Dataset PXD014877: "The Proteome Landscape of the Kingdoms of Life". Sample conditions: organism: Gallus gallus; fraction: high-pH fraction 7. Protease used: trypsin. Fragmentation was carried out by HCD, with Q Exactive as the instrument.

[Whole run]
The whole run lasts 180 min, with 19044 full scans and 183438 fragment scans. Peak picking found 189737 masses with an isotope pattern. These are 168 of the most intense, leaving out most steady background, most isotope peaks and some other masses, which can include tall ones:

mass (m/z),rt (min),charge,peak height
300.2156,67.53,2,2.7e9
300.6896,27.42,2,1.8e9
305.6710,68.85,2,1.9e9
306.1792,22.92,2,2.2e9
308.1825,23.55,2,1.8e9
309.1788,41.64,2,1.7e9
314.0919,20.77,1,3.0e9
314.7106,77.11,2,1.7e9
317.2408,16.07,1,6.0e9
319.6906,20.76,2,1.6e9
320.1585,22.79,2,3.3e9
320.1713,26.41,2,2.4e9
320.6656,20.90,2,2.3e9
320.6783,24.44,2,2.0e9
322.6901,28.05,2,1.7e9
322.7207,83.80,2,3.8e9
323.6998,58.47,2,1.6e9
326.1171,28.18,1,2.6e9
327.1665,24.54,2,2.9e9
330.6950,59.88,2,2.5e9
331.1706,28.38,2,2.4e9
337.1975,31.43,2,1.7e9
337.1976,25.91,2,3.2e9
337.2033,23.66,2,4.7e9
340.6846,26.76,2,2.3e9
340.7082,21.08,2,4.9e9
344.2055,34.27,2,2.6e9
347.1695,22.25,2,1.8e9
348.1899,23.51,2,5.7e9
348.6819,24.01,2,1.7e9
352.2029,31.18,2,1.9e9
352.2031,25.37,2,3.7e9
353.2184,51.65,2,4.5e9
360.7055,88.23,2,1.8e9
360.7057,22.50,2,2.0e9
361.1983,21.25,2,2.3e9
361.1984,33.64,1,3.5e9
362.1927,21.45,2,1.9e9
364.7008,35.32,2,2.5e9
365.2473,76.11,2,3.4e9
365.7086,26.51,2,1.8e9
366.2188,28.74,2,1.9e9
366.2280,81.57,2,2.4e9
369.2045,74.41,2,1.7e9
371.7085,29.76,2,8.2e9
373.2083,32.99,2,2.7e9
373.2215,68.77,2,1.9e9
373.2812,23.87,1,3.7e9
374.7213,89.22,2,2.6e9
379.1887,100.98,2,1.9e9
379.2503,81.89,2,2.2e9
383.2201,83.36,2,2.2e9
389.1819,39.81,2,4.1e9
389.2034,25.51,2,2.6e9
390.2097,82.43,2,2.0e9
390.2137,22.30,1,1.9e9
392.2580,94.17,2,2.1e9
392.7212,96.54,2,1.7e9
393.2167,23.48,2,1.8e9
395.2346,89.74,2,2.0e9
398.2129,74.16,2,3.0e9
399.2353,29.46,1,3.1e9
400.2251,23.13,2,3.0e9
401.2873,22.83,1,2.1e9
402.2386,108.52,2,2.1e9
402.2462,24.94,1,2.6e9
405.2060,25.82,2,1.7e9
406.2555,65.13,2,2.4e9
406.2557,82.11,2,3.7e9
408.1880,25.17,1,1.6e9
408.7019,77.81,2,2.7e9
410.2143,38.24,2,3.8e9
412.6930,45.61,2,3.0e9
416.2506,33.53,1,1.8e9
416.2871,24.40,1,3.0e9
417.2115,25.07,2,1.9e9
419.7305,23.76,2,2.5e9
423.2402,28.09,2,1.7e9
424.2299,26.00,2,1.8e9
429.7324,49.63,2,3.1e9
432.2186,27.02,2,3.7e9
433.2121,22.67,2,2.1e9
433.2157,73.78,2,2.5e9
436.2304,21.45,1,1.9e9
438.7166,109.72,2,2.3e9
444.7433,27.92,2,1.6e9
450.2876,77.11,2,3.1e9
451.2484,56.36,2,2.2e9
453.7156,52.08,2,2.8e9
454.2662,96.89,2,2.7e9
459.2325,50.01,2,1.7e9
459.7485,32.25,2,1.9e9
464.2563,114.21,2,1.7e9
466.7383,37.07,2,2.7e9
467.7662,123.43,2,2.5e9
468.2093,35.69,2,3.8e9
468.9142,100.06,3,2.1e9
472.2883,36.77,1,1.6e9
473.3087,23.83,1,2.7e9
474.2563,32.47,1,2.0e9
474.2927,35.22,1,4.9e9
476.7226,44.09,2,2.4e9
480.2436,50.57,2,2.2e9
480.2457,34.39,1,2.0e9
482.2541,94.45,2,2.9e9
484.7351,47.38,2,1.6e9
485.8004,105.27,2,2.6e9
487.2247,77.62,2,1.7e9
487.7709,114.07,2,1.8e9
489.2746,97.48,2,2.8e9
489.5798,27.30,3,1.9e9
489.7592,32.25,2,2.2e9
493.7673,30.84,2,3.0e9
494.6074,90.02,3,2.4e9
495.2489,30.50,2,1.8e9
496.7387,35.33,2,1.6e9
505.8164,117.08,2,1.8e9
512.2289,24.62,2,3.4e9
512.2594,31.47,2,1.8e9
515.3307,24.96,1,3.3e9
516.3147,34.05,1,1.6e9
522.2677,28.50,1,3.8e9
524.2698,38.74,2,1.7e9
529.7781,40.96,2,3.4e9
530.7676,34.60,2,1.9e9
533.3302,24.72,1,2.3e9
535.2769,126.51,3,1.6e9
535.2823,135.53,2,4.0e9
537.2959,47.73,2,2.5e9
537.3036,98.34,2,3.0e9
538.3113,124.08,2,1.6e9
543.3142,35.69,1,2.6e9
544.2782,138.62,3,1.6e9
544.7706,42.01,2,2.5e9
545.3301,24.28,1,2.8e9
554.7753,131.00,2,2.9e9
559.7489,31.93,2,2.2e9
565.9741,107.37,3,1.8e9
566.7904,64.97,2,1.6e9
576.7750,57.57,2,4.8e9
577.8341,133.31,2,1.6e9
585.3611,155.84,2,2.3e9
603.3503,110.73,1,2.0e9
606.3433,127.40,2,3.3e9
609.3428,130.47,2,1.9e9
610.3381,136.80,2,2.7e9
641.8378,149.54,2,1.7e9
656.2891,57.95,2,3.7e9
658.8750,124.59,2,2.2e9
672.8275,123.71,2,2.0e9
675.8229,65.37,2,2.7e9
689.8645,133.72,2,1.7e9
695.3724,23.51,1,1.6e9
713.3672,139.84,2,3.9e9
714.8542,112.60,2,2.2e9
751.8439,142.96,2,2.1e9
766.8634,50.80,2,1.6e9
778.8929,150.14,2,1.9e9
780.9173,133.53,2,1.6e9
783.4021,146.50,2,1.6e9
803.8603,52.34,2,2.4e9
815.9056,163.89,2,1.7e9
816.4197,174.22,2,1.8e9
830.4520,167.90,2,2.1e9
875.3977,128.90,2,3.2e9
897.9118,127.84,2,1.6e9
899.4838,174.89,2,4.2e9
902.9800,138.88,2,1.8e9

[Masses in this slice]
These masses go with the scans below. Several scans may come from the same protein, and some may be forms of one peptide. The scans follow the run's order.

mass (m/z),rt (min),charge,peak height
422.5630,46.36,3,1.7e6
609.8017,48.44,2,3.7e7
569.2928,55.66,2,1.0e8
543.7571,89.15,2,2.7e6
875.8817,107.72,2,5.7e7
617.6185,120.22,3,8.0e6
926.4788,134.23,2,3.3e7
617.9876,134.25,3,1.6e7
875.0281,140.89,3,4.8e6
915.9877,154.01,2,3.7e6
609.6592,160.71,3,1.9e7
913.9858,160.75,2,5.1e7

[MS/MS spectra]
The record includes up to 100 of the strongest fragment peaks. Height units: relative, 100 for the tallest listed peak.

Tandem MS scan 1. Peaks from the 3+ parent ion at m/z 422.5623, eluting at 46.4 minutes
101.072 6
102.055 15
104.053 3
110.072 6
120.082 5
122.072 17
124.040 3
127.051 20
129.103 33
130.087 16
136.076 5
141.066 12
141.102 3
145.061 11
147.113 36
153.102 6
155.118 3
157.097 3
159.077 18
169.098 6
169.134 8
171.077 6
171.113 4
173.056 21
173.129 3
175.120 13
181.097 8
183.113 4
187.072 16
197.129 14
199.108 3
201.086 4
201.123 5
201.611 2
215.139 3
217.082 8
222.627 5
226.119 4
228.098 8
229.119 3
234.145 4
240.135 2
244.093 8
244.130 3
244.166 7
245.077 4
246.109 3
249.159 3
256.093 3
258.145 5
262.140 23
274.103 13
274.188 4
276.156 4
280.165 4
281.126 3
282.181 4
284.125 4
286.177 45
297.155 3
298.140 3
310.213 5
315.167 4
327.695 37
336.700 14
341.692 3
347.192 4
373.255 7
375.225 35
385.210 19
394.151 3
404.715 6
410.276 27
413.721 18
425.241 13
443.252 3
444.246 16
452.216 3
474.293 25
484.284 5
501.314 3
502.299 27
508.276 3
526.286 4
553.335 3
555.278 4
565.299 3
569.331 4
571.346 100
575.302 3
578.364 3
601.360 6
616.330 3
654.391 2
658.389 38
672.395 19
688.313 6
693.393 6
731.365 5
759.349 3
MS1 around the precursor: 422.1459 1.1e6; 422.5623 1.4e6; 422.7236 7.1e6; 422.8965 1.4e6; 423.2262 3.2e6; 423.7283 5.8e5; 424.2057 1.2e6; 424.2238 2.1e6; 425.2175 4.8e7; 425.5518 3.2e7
Candidate peptides:
- KPALPADEPAEK	good
Source protein: Proteasome subunit alpha type-1 (PSMA1, O42265)
Matched peaks:
m/z 102.06: immonium E
m/z 129.10: y1-H2O
m/z 130.09: y1-NH3
m/z 147.11: y1
m/z 197.13: b4-NH3++
m/z 222.63: y4++
m/z 258.15: y2-H2O
m/z 276.16: y2
m/z 280.17: b3-NH3
m/z 347.19: y3
m/z 410.28: b4
m/z 444.25: y4
m/z 555.28: y5-H2O
m/z 578.36: b6
m/z 688.31: y6
m/z 693.39: b7
m/z 759.35: y7

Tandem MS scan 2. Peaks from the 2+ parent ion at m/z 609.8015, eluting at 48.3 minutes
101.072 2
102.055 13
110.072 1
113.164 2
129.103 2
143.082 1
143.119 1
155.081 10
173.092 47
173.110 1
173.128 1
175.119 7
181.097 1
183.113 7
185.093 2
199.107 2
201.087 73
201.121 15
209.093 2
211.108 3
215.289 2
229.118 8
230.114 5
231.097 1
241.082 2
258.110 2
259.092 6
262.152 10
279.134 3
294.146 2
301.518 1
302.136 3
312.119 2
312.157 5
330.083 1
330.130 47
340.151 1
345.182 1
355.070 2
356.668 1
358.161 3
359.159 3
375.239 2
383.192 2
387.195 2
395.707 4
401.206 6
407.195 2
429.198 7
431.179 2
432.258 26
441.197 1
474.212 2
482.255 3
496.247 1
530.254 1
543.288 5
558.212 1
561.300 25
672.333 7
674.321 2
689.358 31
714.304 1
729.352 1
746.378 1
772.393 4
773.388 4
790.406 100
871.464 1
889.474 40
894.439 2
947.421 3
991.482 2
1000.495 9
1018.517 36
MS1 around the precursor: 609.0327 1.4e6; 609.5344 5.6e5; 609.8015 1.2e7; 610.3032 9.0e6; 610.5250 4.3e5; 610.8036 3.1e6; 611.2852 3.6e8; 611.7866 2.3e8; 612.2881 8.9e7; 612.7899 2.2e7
Candidate peptides:
- AEEVTQEGLSR	firm
Source protein: ADF-H domain-containing protein (LOC107056280, A0A8V0XU93)
Matched peaks:
m/z 101.07: immonium Q
m/z 102.06: immonium E
m/z 173.09: a2
m/z 175.12: y1
m/z 201.09: b2
m/z 211.11: internal EV-H2O
m/z 229.12: internal EV
m/z 230.11: internal TQ
m/z 231.10: internal EE-CO
m/z 241.08: internal EE-H2O
m/z 258.11: internal QE
m/z 259.09: internal EE
m/z 262.15: y2
m/z 302.14: a3
m/z 312.12: b3-H2O
m/z 330.13: b3
m/z 340.15: internal EEV-H2O
m/z 345.18: y6++
m/z 358.16: internal EEV
m/z 359.16: internal TQE
m/z 375.24: y3
m/z 387.20: y7-NH3++
m/z 395.71: y7++
m/z 401.21: a4
m/z 429.20: b4
m/z 432.26: y4
m/z 543.29: y5-H2O
m/z 561.30: y5
m/z 672.33: y6-NH3
m/z 689.36: y6
m/z 772.39: y7-H2O
m/z 790.41: y7
m/z 871.46: y8-H2O
m/z 889.47: y8
m/z 1018.52: y9

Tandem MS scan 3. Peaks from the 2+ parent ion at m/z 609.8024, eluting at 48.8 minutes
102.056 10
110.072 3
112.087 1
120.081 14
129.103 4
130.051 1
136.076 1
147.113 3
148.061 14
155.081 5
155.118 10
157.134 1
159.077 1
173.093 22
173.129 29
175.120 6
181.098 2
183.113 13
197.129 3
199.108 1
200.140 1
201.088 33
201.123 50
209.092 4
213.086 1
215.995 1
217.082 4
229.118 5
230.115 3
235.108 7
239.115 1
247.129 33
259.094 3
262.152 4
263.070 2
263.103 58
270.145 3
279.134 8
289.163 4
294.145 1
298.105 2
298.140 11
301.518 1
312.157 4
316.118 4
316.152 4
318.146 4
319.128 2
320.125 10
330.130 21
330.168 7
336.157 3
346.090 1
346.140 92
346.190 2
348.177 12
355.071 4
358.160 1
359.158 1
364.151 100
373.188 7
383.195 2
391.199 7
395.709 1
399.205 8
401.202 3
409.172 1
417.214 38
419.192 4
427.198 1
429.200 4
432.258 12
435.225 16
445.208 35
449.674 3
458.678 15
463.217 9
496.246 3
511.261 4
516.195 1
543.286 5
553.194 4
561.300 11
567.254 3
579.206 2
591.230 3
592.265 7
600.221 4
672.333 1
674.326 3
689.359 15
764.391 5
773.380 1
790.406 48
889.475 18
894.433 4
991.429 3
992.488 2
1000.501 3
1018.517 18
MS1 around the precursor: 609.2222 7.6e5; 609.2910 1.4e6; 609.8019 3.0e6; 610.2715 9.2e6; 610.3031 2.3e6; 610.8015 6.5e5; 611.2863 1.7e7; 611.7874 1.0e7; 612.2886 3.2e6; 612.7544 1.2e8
The same precursor as scan 2. The peaks in common include scan 2's y2, y4, y5, y6, y7, y7++, y8 and y9.
Candidate peptides:
- AEEVTQEGLSR	firm
Source protein: ADF-H domain-containing protein (LOC107056280, A0A8V0XU93)
Matched peaks:
m/z 102.06: immonium E
m/z 112.09: immonium R-NH3
m/z 173.09: a2
m/z 175.12: y1
m/z 201.09: b2
m/z 262.15: y2
m/z 312.16: internal EVT-H2O
m/z 330.13: b3
m/z 330.17: internal EVT
m/z 358.16: internal EEV
m/z 359.16: internal TQE
m/z 395.71: y7++
m/z 401.20: a4
m/z 429.20: b4
m/z 432.26: y4
m/z 543.29: y5-H2O
m/z 561.30: y5
m/z 672.33: y6-NH3
m/z 689.36: y6
m/z 773.38: y7-NH3
m/z 790.41: y7
m/z 889.48: y8
m/z 1000.50: y9-H2O
m/z 1018.52: y9

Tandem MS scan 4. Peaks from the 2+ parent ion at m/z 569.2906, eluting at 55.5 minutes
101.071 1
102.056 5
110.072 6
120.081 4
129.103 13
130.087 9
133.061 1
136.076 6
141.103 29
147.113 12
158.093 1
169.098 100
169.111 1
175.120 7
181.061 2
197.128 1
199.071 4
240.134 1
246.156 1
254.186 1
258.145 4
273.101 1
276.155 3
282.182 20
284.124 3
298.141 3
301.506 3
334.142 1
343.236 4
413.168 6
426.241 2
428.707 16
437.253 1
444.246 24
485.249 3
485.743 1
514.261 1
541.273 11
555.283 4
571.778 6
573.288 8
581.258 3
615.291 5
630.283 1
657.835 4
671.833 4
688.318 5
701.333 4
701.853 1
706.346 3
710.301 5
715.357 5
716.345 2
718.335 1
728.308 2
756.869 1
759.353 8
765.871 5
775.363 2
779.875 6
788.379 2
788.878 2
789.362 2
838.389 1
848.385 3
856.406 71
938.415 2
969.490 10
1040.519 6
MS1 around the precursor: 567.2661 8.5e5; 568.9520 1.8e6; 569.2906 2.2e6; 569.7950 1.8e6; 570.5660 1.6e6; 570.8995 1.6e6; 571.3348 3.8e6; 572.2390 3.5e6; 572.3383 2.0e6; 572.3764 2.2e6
Against scan 1, the neutral mass is about 128.10 Da lighter. Recurring here: that scan's y1, y2, y4, y6 and y7. Moved by the same mass: scan 1's b4 to 282.18 (b3 here).
Candidate peptides:
- PALPADEPAEK	firm
Source protein: Proteasome subunit alpha type-1 (PSMA1, O42265)
Matched peaks:
m/z 102.06: immonium E
m/z 129.10: y1-H2O
m/z 130.09: y1-NH3
m/z 141.10: a2
m/z 147.11: y1
m/z 169.10: b2
m/z 254.19: a3
m/z 258.15: y2-H2O
m/z 276.16: y2
m/z 282.18: b3
m/z 284.12: internal PAD
m/z 298.14: internal EPA
m/z 413.17: internal PADE
m/z 428.71: y8++
m/z 444.25: y4
m/z 485.25: y9++
m/z 555.28: y5-H2O
m/z 573.29: y5
m/z 581.26: internal PADEPA
m/z 688.32: y6
m/z 759.35: y7
m/z 838.39: y8-H2O
m/z 856.41: y8
m/z 969.49: y9
m/z 1040.52: y10

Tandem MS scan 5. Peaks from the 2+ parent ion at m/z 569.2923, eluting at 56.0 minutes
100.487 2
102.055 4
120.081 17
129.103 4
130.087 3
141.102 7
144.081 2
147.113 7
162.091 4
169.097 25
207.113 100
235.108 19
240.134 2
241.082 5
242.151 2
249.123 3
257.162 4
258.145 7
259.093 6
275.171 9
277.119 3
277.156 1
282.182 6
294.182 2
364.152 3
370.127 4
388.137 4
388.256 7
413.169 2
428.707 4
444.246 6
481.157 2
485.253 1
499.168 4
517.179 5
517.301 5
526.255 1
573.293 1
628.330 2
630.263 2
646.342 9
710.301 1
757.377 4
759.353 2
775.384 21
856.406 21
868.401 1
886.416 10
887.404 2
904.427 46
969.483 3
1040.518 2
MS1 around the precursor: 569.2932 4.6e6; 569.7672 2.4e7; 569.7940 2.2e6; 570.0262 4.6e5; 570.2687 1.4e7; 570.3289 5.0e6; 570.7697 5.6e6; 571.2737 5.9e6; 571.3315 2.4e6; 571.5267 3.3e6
Same precursor as scan 4. The peaks in common include that scan's y4, y5, y7, y8, y8++, y9, y9++ and y10.
Candidate peptides:
- PALPADEPAEK	firm
Source protein: Proteasome subunit alpha type-1 (PSMA1, O42265)
Matched peaks:
m/z 102.06: immonium E
m/z 129.10: y1-H2O
m/z 130.09: y1-NH3
m/z 141.10: a2
m/z 147.11: y1
m/z 169.10: b2
m/z 258.15: y2-H2O
m/z 282.18: b3
m/z 413.17: internal PADE
m/z 428.71: y8++
m/z 444.25: y4
m/z 485.25: y9++
m/z 573.29: y5
m/z 759.35: y7
m/z 856.41: y8
m/z 969.48: y9
m/z 1040.52: y10

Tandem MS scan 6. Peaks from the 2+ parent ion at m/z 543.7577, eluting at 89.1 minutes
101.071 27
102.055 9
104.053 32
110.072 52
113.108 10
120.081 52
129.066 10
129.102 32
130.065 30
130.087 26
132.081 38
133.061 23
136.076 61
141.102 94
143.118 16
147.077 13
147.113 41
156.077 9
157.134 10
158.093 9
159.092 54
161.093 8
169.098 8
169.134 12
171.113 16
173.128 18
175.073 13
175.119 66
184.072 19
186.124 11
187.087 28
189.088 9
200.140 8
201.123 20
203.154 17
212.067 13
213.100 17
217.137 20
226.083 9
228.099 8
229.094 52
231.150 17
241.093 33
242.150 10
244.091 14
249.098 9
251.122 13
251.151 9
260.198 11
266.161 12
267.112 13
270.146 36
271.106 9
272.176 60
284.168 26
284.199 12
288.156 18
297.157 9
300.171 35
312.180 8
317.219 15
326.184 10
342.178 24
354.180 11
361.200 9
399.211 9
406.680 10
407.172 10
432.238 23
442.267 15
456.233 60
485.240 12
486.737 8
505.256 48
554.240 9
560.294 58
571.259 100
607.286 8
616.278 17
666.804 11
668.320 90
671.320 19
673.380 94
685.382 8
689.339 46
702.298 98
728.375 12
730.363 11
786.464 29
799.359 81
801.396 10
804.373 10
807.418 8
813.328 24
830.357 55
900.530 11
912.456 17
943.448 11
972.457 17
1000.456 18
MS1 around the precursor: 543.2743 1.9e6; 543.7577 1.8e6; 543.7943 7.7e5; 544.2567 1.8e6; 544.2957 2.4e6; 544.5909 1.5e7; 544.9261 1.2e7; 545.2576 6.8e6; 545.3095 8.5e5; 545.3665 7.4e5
Candidate peptides:
- SSIMYGLC(+57.02)R	firm
Source protein: ADF-H domain-containing protein (LOC107056280, A0A8V0XU93)
Matched peaks:
m/z 104.05: immonium M
m/z 136.08: immonium Y
m/z 147.08: a2
m/z 158.09: y1-NH3
m/z 175.07: b2
m/z 175.12: y1
m/z 270.15: b3-H2O
m/z 288.16: b3
m/z 505.26: y4
m/z 668.32: y5
m/z 799.36: y6

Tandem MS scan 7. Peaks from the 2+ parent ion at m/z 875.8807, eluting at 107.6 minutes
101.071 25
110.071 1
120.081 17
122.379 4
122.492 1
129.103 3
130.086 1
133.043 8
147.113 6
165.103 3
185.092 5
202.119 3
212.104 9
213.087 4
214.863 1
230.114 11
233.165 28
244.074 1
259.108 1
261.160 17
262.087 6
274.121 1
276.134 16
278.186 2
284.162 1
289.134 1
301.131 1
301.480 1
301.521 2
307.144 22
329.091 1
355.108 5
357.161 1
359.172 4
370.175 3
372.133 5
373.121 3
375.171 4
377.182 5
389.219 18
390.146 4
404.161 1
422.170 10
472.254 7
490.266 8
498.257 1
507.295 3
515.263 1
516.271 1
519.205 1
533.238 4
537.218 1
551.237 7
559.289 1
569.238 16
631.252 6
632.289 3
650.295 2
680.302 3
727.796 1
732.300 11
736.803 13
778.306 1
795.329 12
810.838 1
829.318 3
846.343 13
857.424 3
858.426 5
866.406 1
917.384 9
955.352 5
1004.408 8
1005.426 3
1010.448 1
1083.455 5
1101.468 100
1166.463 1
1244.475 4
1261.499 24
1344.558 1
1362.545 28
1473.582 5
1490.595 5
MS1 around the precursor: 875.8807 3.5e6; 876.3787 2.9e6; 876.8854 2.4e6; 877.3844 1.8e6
Candidate peptides:
- IFQTC(+57.02)PSANYFDC(+57.02)K	firm
Source protein: Proteasome subunit alpha type-1 (PSMA1, O42265)
Matched peaks:
m/z 101.07: immonium Q
m/z 120.08: immonium F
m/z 129.10: y1-H2O
m/z 130.09: y1-NH3
m/z 133.04: immonium C(cam)
m/z 147.11: y1
m/z 185.09: internal PS
m/z 202.12: internal QT-CO
m/z 212.10: internal QT-H2O
m/z 230.11: internal QT
m/z 233.17: a2
m/z 244.07: internal TC(+57.02)-H2O
m/z 261.16: b2
m/z 262.09: internal TC(+57.02)
m/z 276.13: internal FQ
m/z 289.13: y2-H2O
m/z 307.14: y2
m/z 359.17: internal FQT-H2O
m/z 372.13: internal QTC(+57.02)-H2O
m/z 377.18: internal FQT
m/z 389.22: b3
m/z 390.15: internal QTC(+57.02)
m/z 404.16: y3-H2O
m/z 422.17: y3
m/z 472.25: b4-H2O
m/z 490.27: b4
m/z 533.24: internal PSANY
m/z 551.24: y9++
m/z 569.24: y4
m/z 631.25: y10++
m/z 632.29: b5-H2O
m/z 650.30: b5
m/z 680.30: internal PSANYF
m/z 732.30: y5
m/z 736.80: y12-H2O++
m/z 829.32: y6-NH3
m/z 846.34: y6
m/z 917.38: y7
m/z 1004.41: y8
m/z 1083.46: y9-H2O
m/z 1101.47: y9
m/z 1244.48: y10-NH3
m/z 1261.50: y10
m/z 1362.55: y11
m/z 1473.58: y12-NH3
m/z 1490.60: y12

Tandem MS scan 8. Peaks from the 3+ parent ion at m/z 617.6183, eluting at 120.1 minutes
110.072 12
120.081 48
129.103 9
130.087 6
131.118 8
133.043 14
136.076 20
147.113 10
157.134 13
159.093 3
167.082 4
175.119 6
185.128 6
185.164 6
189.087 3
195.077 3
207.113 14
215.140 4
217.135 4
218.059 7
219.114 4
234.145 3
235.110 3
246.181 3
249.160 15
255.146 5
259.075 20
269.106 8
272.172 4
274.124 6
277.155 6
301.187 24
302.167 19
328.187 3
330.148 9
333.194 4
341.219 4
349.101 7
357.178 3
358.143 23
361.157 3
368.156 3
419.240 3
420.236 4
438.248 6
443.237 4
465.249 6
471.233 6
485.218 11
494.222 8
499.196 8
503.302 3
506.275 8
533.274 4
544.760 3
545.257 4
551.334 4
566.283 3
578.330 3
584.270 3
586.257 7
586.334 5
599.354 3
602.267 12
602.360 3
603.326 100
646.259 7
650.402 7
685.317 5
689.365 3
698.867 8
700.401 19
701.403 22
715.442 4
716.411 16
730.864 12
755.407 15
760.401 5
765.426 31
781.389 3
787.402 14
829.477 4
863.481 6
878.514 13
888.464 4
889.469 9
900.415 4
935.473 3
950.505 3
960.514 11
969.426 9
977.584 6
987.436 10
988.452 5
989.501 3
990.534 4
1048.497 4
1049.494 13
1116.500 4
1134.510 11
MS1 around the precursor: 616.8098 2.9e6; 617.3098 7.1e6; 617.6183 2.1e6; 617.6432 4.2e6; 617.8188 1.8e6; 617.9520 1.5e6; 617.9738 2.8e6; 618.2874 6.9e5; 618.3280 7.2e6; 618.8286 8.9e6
Candidate peptides:
- HMTEFTDC(+57.02)NLNELVK	good
Source protein: Proteasome subunit alpha type-1 (PSMA1, O42265)
Matched peaks:
m/z 110.07: immonium H
m/z 120.08: immonium F
m/z 129.10: y1-H2O
m/z 130.09: y1-NH3
m/z 133.04: immonium C(cam)
m/z 147.11: y1
m/z 246.18: y2
m/z 269.11: b2
m/z 499.20: b4
m/z 602.36: y5
m/z 646.26: b5
m/z 715.44: y6
m/z 829.48: y7
m/z 989.50: y8
Probable co-eluting peptide: KEEGSAPSNSFIPSFPR (3+, m/z 617.31): y1 175.12, y2 272.17, y3 419.24, y4 506.28, y5 603.33, y6 716.41, y7 863.48, y8 950.51, b10 987.44, b11 1134.51

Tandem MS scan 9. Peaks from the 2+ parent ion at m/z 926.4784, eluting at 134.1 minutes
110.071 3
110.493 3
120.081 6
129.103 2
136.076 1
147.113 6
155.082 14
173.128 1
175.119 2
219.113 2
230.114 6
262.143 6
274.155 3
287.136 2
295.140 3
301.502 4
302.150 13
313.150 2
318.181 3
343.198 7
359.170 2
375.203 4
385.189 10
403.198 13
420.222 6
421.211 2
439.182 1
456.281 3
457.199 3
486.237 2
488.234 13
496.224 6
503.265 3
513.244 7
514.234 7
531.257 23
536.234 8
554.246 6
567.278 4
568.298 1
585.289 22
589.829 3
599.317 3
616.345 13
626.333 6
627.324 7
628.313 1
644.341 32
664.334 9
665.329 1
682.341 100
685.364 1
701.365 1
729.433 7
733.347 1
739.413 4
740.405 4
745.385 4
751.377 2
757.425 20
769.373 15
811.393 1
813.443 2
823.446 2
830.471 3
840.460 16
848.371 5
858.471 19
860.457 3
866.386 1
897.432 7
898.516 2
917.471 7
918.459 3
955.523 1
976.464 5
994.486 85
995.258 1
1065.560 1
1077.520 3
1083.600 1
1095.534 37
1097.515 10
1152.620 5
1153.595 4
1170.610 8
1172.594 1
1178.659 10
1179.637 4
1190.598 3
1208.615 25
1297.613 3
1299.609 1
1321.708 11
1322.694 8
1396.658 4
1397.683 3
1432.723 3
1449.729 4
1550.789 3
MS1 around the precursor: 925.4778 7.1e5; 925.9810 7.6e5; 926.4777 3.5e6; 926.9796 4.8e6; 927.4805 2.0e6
Candidate peptides:
- PGFTQLLTPGASPPPEDK	firm
Source protein: ADF-H domain-containing protein (LOC107056280, A0A8V0XU93)
Matched peaks:
m/z 120.08: immonium F
m/z 129.10: y1-H2O
m/z 147.11: y1
m/z 155.08: b2
m/z 230.11: internal TQ
m/z 262.14: y2
m/z 274.16: a3
m/z 302.15: b3
m/z 313.15: internal PGAS
m/z 343.20: internal TQL
m/z 375.20: a4
m/z 385.19: b4-H2O
m/z 403.20: b4
m/z 421.21: internal PPPE
m/z 439.18: internal PPED
m/z 456.28: internal TQLL
m/z 488.23: y4
m/z 503.27: a5
m/z 513.24: b5-H2O
m/z 514.23: b5-NH3
m/z 531.26: b5
m/z 536.23: internal PPPED
m/z 567.28: y5-H2O
m/z 585.29: y5
m/z 616.35: a6
m/z 626.33: b6-H2O
m/z 644.34: b6
m/z 664.33: y6-H2O
m/z 682.34: y6
m/z 729.43: a7
m/z 739.41: b7-H2O
m/z 740.41: b7-NH3
m/z 757.43: b7
m/z 769.37: y7
m/z 840.46: b8-H2O
m/z 858.47: b8
m/z 897.43: y9
m/z 917.47: parent-H2O++
m/z 955.52: b9
m/z 994.49: y10
m/z 1077.52: y11-H2O
m/z 1095.53: y11
m/z 1153.60: b12-NH3
m/z 1170.61: b12
m/z 1190.60: y12-H2O
m/z 1208.62: y12
m/z 1321.71: y13
m/z 1432.72: y14-NH3

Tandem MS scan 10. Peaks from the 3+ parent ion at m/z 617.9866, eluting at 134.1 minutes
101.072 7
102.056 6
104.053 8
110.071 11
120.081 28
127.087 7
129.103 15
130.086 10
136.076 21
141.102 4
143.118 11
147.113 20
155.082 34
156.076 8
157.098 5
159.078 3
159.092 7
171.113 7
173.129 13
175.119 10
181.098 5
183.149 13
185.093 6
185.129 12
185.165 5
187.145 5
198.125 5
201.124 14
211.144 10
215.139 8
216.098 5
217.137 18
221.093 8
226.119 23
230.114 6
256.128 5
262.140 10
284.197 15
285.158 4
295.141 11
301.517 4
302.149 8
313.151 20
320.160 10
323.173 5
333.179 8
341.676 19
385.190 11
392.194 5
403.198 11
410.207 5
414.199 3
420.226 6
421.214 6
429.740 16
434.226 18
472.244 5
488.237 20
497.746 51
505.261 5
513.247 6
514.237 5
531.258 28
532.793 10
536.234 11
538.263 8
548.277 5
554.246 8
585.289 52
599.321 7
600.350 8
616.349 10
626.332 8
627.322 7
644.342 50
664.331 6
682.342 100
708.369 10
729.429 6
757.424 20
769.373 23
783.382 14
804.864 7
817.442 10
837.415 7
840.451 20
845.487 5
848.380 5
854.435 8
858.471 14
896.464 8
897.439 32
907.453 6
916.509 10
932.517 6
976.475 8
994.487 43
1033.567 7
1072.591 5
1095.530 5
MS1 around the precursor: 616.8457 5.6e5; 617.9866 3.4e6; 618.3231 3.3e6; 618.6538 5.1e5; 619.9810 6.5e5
Same neutral mass as scan 9, in a different charge state and at about the same time. The peaks in common include that scan's y2, y4, y5, y6, y7, y9, y10 and y11.
Candidate peptides:
- PGFTQLLTPGASPPPEDK	firm
Source protein: ADF-H domain-containing protein (LOC107056280, A0A8V0XU93)
Matched peaks:
m/z 101.07: immonium Q
m/z 102.06: immonium E
m/z 120.08: immonium F
m/z 127.09: a2
m/z 129.10: y1-H2O
m/z 130.09: y1-NH3
m/z 147.11: y1
m/z 155.08: b2
m/z 157.10: internal SP-CO
m/z 159.08: internal AS
m/z 185.09: internal SP
m/z 187.15: internal LT-CO
m/z 215.14: internal LT
m/z 216.10: internal GAS
m/z 226.12: internal PGA
m/z 230.11: internal TQ
m/z 256.13: internal TPG
m/z 262.14: y2
m/z 302.15: b3
m/z 313.15: internal PGAS
m/z 341.68: y6++
m/z 385.19: y7++
m/z 403.20: b4
m/z 410.21: internal PGASP
m/z 488.24: y4
m/z 497.75: y10++
m/z 513.25: b5-H2O
m/z 514.24: b5-NH3
m/z 531.26: b5
m/z 536.23: internal PPPED
m/z 548.28: y11++
m/z 585.29: y5
m/z 616.35: a6
m/z 626.33: b6-H2O
m/z 627.32: b6-NH3
m/z 644.34: b6
m/z 664.33: y6-H2O
m/z 682.34: y6
m/z 729.43: a7
m/z 757.42: b7
m/z 769.37: y7
m/z 858.47: b8
m/z 897.44: y9
m/z 976.48: y10-H2O
m/z 994.49: y10
m/z 1095.53: y11

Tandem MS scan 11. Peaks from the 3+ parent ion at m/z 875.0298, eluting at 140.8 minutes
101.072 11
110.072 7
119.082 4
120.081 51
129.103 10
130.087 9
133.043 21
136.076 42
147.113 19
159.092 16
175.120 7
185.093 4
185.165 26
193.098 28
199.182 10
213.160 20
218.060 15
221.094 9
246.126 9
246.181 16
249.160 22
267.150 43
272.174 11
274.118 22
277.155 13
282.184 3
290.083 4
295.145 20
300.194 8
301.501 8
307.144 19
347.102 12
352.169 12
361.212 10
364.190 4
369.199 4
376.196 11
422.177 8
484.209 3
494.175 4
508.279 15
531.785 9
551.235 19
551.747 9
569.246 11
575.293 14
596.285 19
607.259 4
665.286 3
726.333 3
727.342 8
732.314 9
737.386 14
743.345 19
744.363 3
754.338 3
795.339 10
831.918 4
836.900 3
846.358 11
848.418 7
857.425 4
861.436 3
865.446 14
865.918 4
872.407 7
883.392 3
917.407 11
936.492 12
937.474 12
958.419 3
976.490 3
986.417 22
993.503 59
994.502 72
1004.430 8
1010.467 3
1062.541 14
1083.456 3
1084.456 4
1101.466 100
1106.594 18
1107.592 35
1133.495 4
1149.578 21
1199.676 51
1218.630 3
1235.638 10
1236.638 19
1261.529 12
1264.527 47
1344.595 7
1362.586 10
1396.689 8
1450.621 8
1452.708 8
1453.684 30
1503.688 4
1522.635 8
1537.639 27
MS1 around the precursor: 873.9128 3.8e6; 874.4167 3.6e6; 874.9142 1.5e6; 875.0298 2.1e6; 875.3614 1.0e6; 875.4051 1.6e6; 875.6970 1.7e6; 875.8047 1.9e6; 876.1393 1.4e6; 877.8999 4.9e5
Against scan 7, the neutral mass is about 872.32 Da heavier. Recurring here: that scan's y2, y3, y4, y5, y6, y8, y9 and y9++. Moved by the same mass: that scan's b2 to 1133.50 (b10 here), b3 to 1261.53 (b11 here), b4 to 1362.59 (b12 here), b5 to 1522.64 (b13 here).
Candidate peptides:
- GYDDMGPHIFQTC(+57.02)PSANYFDC(+57.02)K	firm
Source protein: Proteasome subunit alpha type-1 (PSMA1, O42265)
Matched peaks:
m/z 101.07: immonium Q
m/z 110.07: immonium H
m/z 120.08: immonium F
m/z 129.10: y1-H2O
m/z 130.09: y1-NH3
m/z 133.04: immonium C(cam)
m/z 136.08: immonium Y
m/z 147.11: y1
m/z 193.10: a2
m/z 221.09: b2
m/z 307.14: y2
m/z 422.18: y3
m/z 551.24: y9++
m/z 569.25: y4
m/z 732.31: y5
m/z 846.36: y6
m/z 917.41: y7
m/z 958.42: a9
m/z 986.42: b9
m/z 1004.43: y8
m/z 1083.46: y9-H2O
m/z 1084.46: y9-NH3
m/z 1101.47: y9
m/z 1133.50: b10
m/z 1261.53: b11
m/z 1344.60: b12-H2O
m/z 1362.59: b12
m/z 1522.64: b13

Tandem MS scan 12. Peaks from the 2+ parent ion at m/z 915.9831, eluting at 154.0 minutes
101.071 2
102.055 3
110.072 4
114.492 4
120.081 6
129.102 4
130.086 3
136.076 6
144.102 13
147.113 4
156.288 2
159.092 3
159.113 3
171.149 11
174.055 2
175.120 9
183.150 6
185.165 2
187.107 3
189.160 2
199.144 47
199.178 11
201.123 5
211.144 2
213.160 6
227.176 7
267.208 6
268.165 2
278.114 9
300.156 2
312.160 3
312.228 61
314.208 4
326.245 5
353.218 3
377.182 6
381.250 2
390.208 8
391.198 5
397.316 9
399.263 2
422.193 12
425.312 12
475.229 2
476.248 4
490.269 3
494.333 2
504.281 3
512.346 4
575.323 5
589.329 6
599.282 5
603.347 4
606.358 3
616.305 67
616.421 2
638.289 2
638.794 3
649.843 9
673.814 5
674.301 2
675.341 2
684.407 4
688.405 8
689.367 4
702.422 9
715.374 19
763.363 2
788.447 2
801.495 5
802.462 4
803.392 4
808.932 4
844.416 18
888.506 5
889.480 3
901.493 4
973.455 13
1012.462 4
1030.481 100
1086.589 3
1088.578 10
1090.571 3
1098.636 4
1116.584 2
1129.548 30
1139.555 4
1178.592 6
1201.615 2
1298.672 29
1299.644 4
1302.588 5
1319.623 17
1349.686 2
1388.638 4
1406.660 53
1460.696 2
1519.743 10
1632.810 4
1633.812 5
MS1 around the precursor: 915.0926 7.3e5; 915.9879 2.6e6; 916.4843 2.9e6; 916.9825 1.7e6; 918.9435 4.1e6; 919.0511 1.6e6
Candidate peptides:
- VVLISW(+3.99)VGEEVPESQR	good
Source protein: ADF-H domain-containing protein (LOC107056280, A0A8V0XU93)
Matched peaks:
m/z 101.07: immonium Q
m/z 102.06: immonium E
m/z 159.09: immonium W
m/z 171.15: a2
m/z 175.12: y1
m/z 185.17: internal VL-CO
m/z 199.14: b2
m/z 199.18: internal LI-CO
m/z 201.12: internal IS
m/z 213.16: internal VL
m/z 227.18: internal LI
m/z 278.11: internal SW(+3.99)
m/z 312.23: b3
m/z 314.21: internal LIS
m/z 326.25: internal VLI
m/z 377.18: internal SW(+3.99)V
m/z 390.21: y3
m/z 391.20: internal ISW(+3.99)
m/z 397.32: a4
m/z 425.31: b4
m/z 490.27: internal ISW(+3.99)V
m/z 494.33: b5-H2O
m/z 504.28: internal LISW(+3.99)
m/z 512.35: b5
m/z 599.28: y5-NH3
m/z 616.31: y5
m/z 684.41: b6-H2O
m/z 702.42: b6
m/z 715.37: y6
m/z 801.50: b7
m/z 844.42: y7
m/z 973.46: y8
m/z 1012.46: y9-H2O
m/z 1030.48: y9
m/z 1116.58: b10
m/z 1129.55: y10
m/z 1302.59: y11-NH3
m/z 1319.62: y11
m/z 1388.64: y12-H2O
m/z 1406.66: y12
m/z 1519.74: y13
m/z 1632.81: y14
m/z 1633.81: y14 iso1

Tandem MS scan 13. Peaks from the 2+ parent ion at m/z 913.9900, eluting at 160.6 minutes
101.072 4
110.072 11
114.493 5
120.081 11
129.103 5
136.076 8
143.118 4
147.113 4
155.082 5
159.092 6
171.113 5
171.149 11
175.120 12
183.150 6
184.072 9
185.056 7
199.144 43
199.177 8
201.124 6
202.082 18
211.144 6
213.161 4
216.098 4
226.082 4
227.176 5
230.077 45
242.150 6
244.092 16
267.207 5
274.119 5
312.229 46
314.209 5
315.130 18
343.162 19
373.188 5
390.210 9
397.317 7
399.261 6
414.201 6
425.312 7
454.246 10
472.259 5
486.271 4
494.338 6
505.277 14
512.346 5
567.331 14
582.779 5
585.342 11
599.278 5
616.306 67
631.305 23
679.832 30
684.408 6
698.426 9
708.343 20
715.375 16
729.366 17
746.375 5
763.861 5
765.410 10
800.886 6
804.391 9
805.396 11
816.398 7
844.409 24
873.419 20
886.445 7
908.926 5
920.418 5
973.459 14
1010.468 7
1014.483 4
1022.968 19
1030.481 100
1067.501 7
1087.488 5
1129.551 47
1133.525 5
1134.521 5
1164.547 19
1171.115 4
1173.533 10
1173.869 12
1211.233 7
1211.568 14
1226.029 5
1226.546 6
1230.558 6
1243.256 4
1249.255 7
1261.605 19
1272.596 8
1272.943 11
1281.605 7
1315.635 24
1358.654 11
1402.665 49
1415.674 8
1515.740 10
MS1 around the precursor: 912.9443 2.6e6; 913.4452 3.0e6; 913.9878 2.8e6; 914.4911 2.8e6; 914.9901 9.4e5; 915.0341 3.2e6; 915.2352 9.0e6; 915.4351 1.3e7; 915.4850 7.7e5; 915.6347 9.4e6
Compared with scan 12, this peptide measures about 3.99 Da lighter. Recurring here: scan 12's y1, y3, y5, y6, y7, y8, y9 and y10. Shifted by that mass: that scan's b6 to 698.43, y11 to 1315.64, y12 to 1402.67, y13 to 1515.74.
Candidate peptides:
- VVLISWVGEEVPESQR	firm
Source protein: ADF-H domain-containing protein (LOC107056280, A0A8V0XU93)
Matched peaks:
m/z 101.07: immonium Q
m/z 159.09: immonium W
m/z 171.15: a2
m/z 175.12: y1
m/z 199.14: b2
m/z 201.12: internal IS
m/z 213.16: internal VL
m/z 216.10: internal SQ
m/z 227.18: internal LI
m/z 274.12: internal SW
m/z 312.23: b3
m/z 314.21: internal LIS
m/z 373.19: y3-NH3
m/z 390.21: y3
m/z 397.32: a4
m/z 425.31: b4
m/z 486.27: internal ISWV
m/z 494.34: b5-H2O
m/z 512.35: b5
m/z 599.28: y5-NH3
m/z 616.31: y5
m/z 698.43: b6
m/z 715.38: y6
m/z 844.41: y7
m/z 973.46: y8
m/z 1030.48: y9
m/z 1129.55: y10
m/z 1315.64: y11
m/z 1402.67: y12
m/z 1515.74: y13

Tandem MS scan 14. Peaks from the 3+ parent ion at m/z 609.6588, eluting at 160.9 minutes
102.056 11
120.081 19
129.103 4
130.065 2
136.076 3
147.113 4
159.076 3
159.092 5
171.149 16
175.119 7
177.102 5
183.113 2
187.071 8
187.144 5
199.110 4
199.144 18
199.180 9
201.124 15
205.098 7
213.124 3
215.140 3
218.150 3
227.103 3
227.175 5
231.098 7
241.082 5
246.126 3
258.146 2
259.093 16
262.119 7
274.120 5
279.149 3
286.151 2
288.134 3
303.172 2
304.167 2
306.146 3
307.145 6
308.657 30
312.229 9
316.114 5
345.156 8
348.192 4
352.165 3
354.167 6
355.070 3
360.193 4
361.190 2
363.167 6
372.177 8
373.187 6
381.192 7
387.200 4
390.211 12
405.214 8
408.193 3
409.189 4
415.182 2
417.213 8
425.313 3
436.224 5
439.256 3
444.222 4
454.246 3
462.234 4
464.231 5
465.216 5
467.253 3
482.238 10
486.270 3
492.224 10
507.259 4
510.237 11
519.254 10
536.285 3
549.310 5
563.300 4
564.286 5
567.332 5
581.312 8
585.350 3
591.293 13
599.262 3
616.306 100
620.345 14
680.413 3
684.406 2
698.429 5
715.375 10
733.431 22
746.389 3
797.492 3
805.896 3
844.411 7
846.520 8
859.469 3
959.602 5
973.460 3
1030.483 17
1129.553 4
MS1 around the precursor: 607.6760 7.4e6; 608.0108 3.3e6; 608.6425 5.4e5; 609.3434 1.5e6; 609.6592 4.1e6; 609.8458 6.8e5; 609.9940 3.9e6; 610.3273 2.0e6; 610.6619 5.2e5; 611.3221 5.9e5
Same neutral mass as scan 13, at another charge and at about the same time. The peaks in common include that scan's y1, y3, y5, y6, y7, y8, y9 and y10.
Candidate peptides:
- VVLISWVGEEVPESQR	firm
Source protein: ADF-H domain-containing protein (LOC107056280, A0A8V0XU93)
Matched peaks:
m/z 102.06: immonium E
m/z 159.09: immonium W
m/z 171.15: a2
m/z 175.12: y1
m/z 199.14: b2
m/z 286.15: y2-NH3
m/z 308.66: y5++
m/z 312.23: b3
m/z 316.11: internal GEE
m/z 373.19: y3-NH3
m/z 387.20: internal ISW
m/z 390.21: y3
m/z 415.18: internal VGEE
m/z 425.31: b4
m/z 486.27: internal ISWV
m/z 519.25: y4
m/z 616.31: y5
m/z 680.41: b6-H2O
m/z 698.43: b6
m/z 715.38: y6
m/z 797.49: b7
m/z 844.41: y7
m/z 973.46: y8
m/z 1030.48: y9
m/z 1129.55: y10

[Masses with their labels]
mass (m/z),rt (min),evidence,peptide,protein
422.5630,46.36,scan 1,KPALPADEPAEK,PSMA1
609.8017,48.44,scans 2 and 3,AEEVTQEGLSR,ADF-H domain-containing protein (A0A8V0XU93)
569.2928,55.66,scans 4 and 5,PALPADEPAEK,PSMA1
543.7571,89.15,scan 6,SSIMYGLC(+57.02)R,ADF-H domain-containing protein (A0A8V0XU93)
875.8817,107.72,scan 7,IFQTC(+57.02)PSANYFDC(+57.02)K,PSMA1
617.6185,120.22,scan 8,HMTEFTDC(+57.02)NLNELVK,PSMA1
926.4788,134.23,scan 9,PGFTQLLTPGASPPPEDK,ADF-H domain-containing protein (A0A8V0XU93)
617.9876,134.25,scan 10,PGFTQLLTPGASPPPEDK,ADF-H domain-containing protein (A0A8V0XU93)
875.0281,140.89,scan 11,GYDDMGPHIFQTC(+57.02)PSANYFDC(+57.02)K,PSMA1
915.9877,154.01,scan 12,VVLISW(+3.99)VGEEVPESQR,ADF-H domain-containing protein (A0A8V0XU93)
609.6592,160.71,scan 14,VVLISWVGEEVPESQR,ADF-H domain-containing protein (A0A8V0XU93)
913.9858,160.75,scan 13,VVLISWVGEEVPESQR,ADF-H domain-containing protein (A0A8V0XU93)

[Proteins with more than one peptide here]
- Scans 1, 4, 5, 7, 8 and 11: 5 peptides of Proteasome subunit alpha type-1 (PSMA1, O42265). These scans cover residues 135-156, 174-188 and 242-253 of its 260 residues.
- Scans 2, 3, 6, 9, 10, 12, 13 and 14: 4 peptides of ADF-H domain-containing protein (LOC107056280, A0A8V0XU93). These scans cover residues 60-68, 79-94, 120-130 and 614-631 of its 638 residues.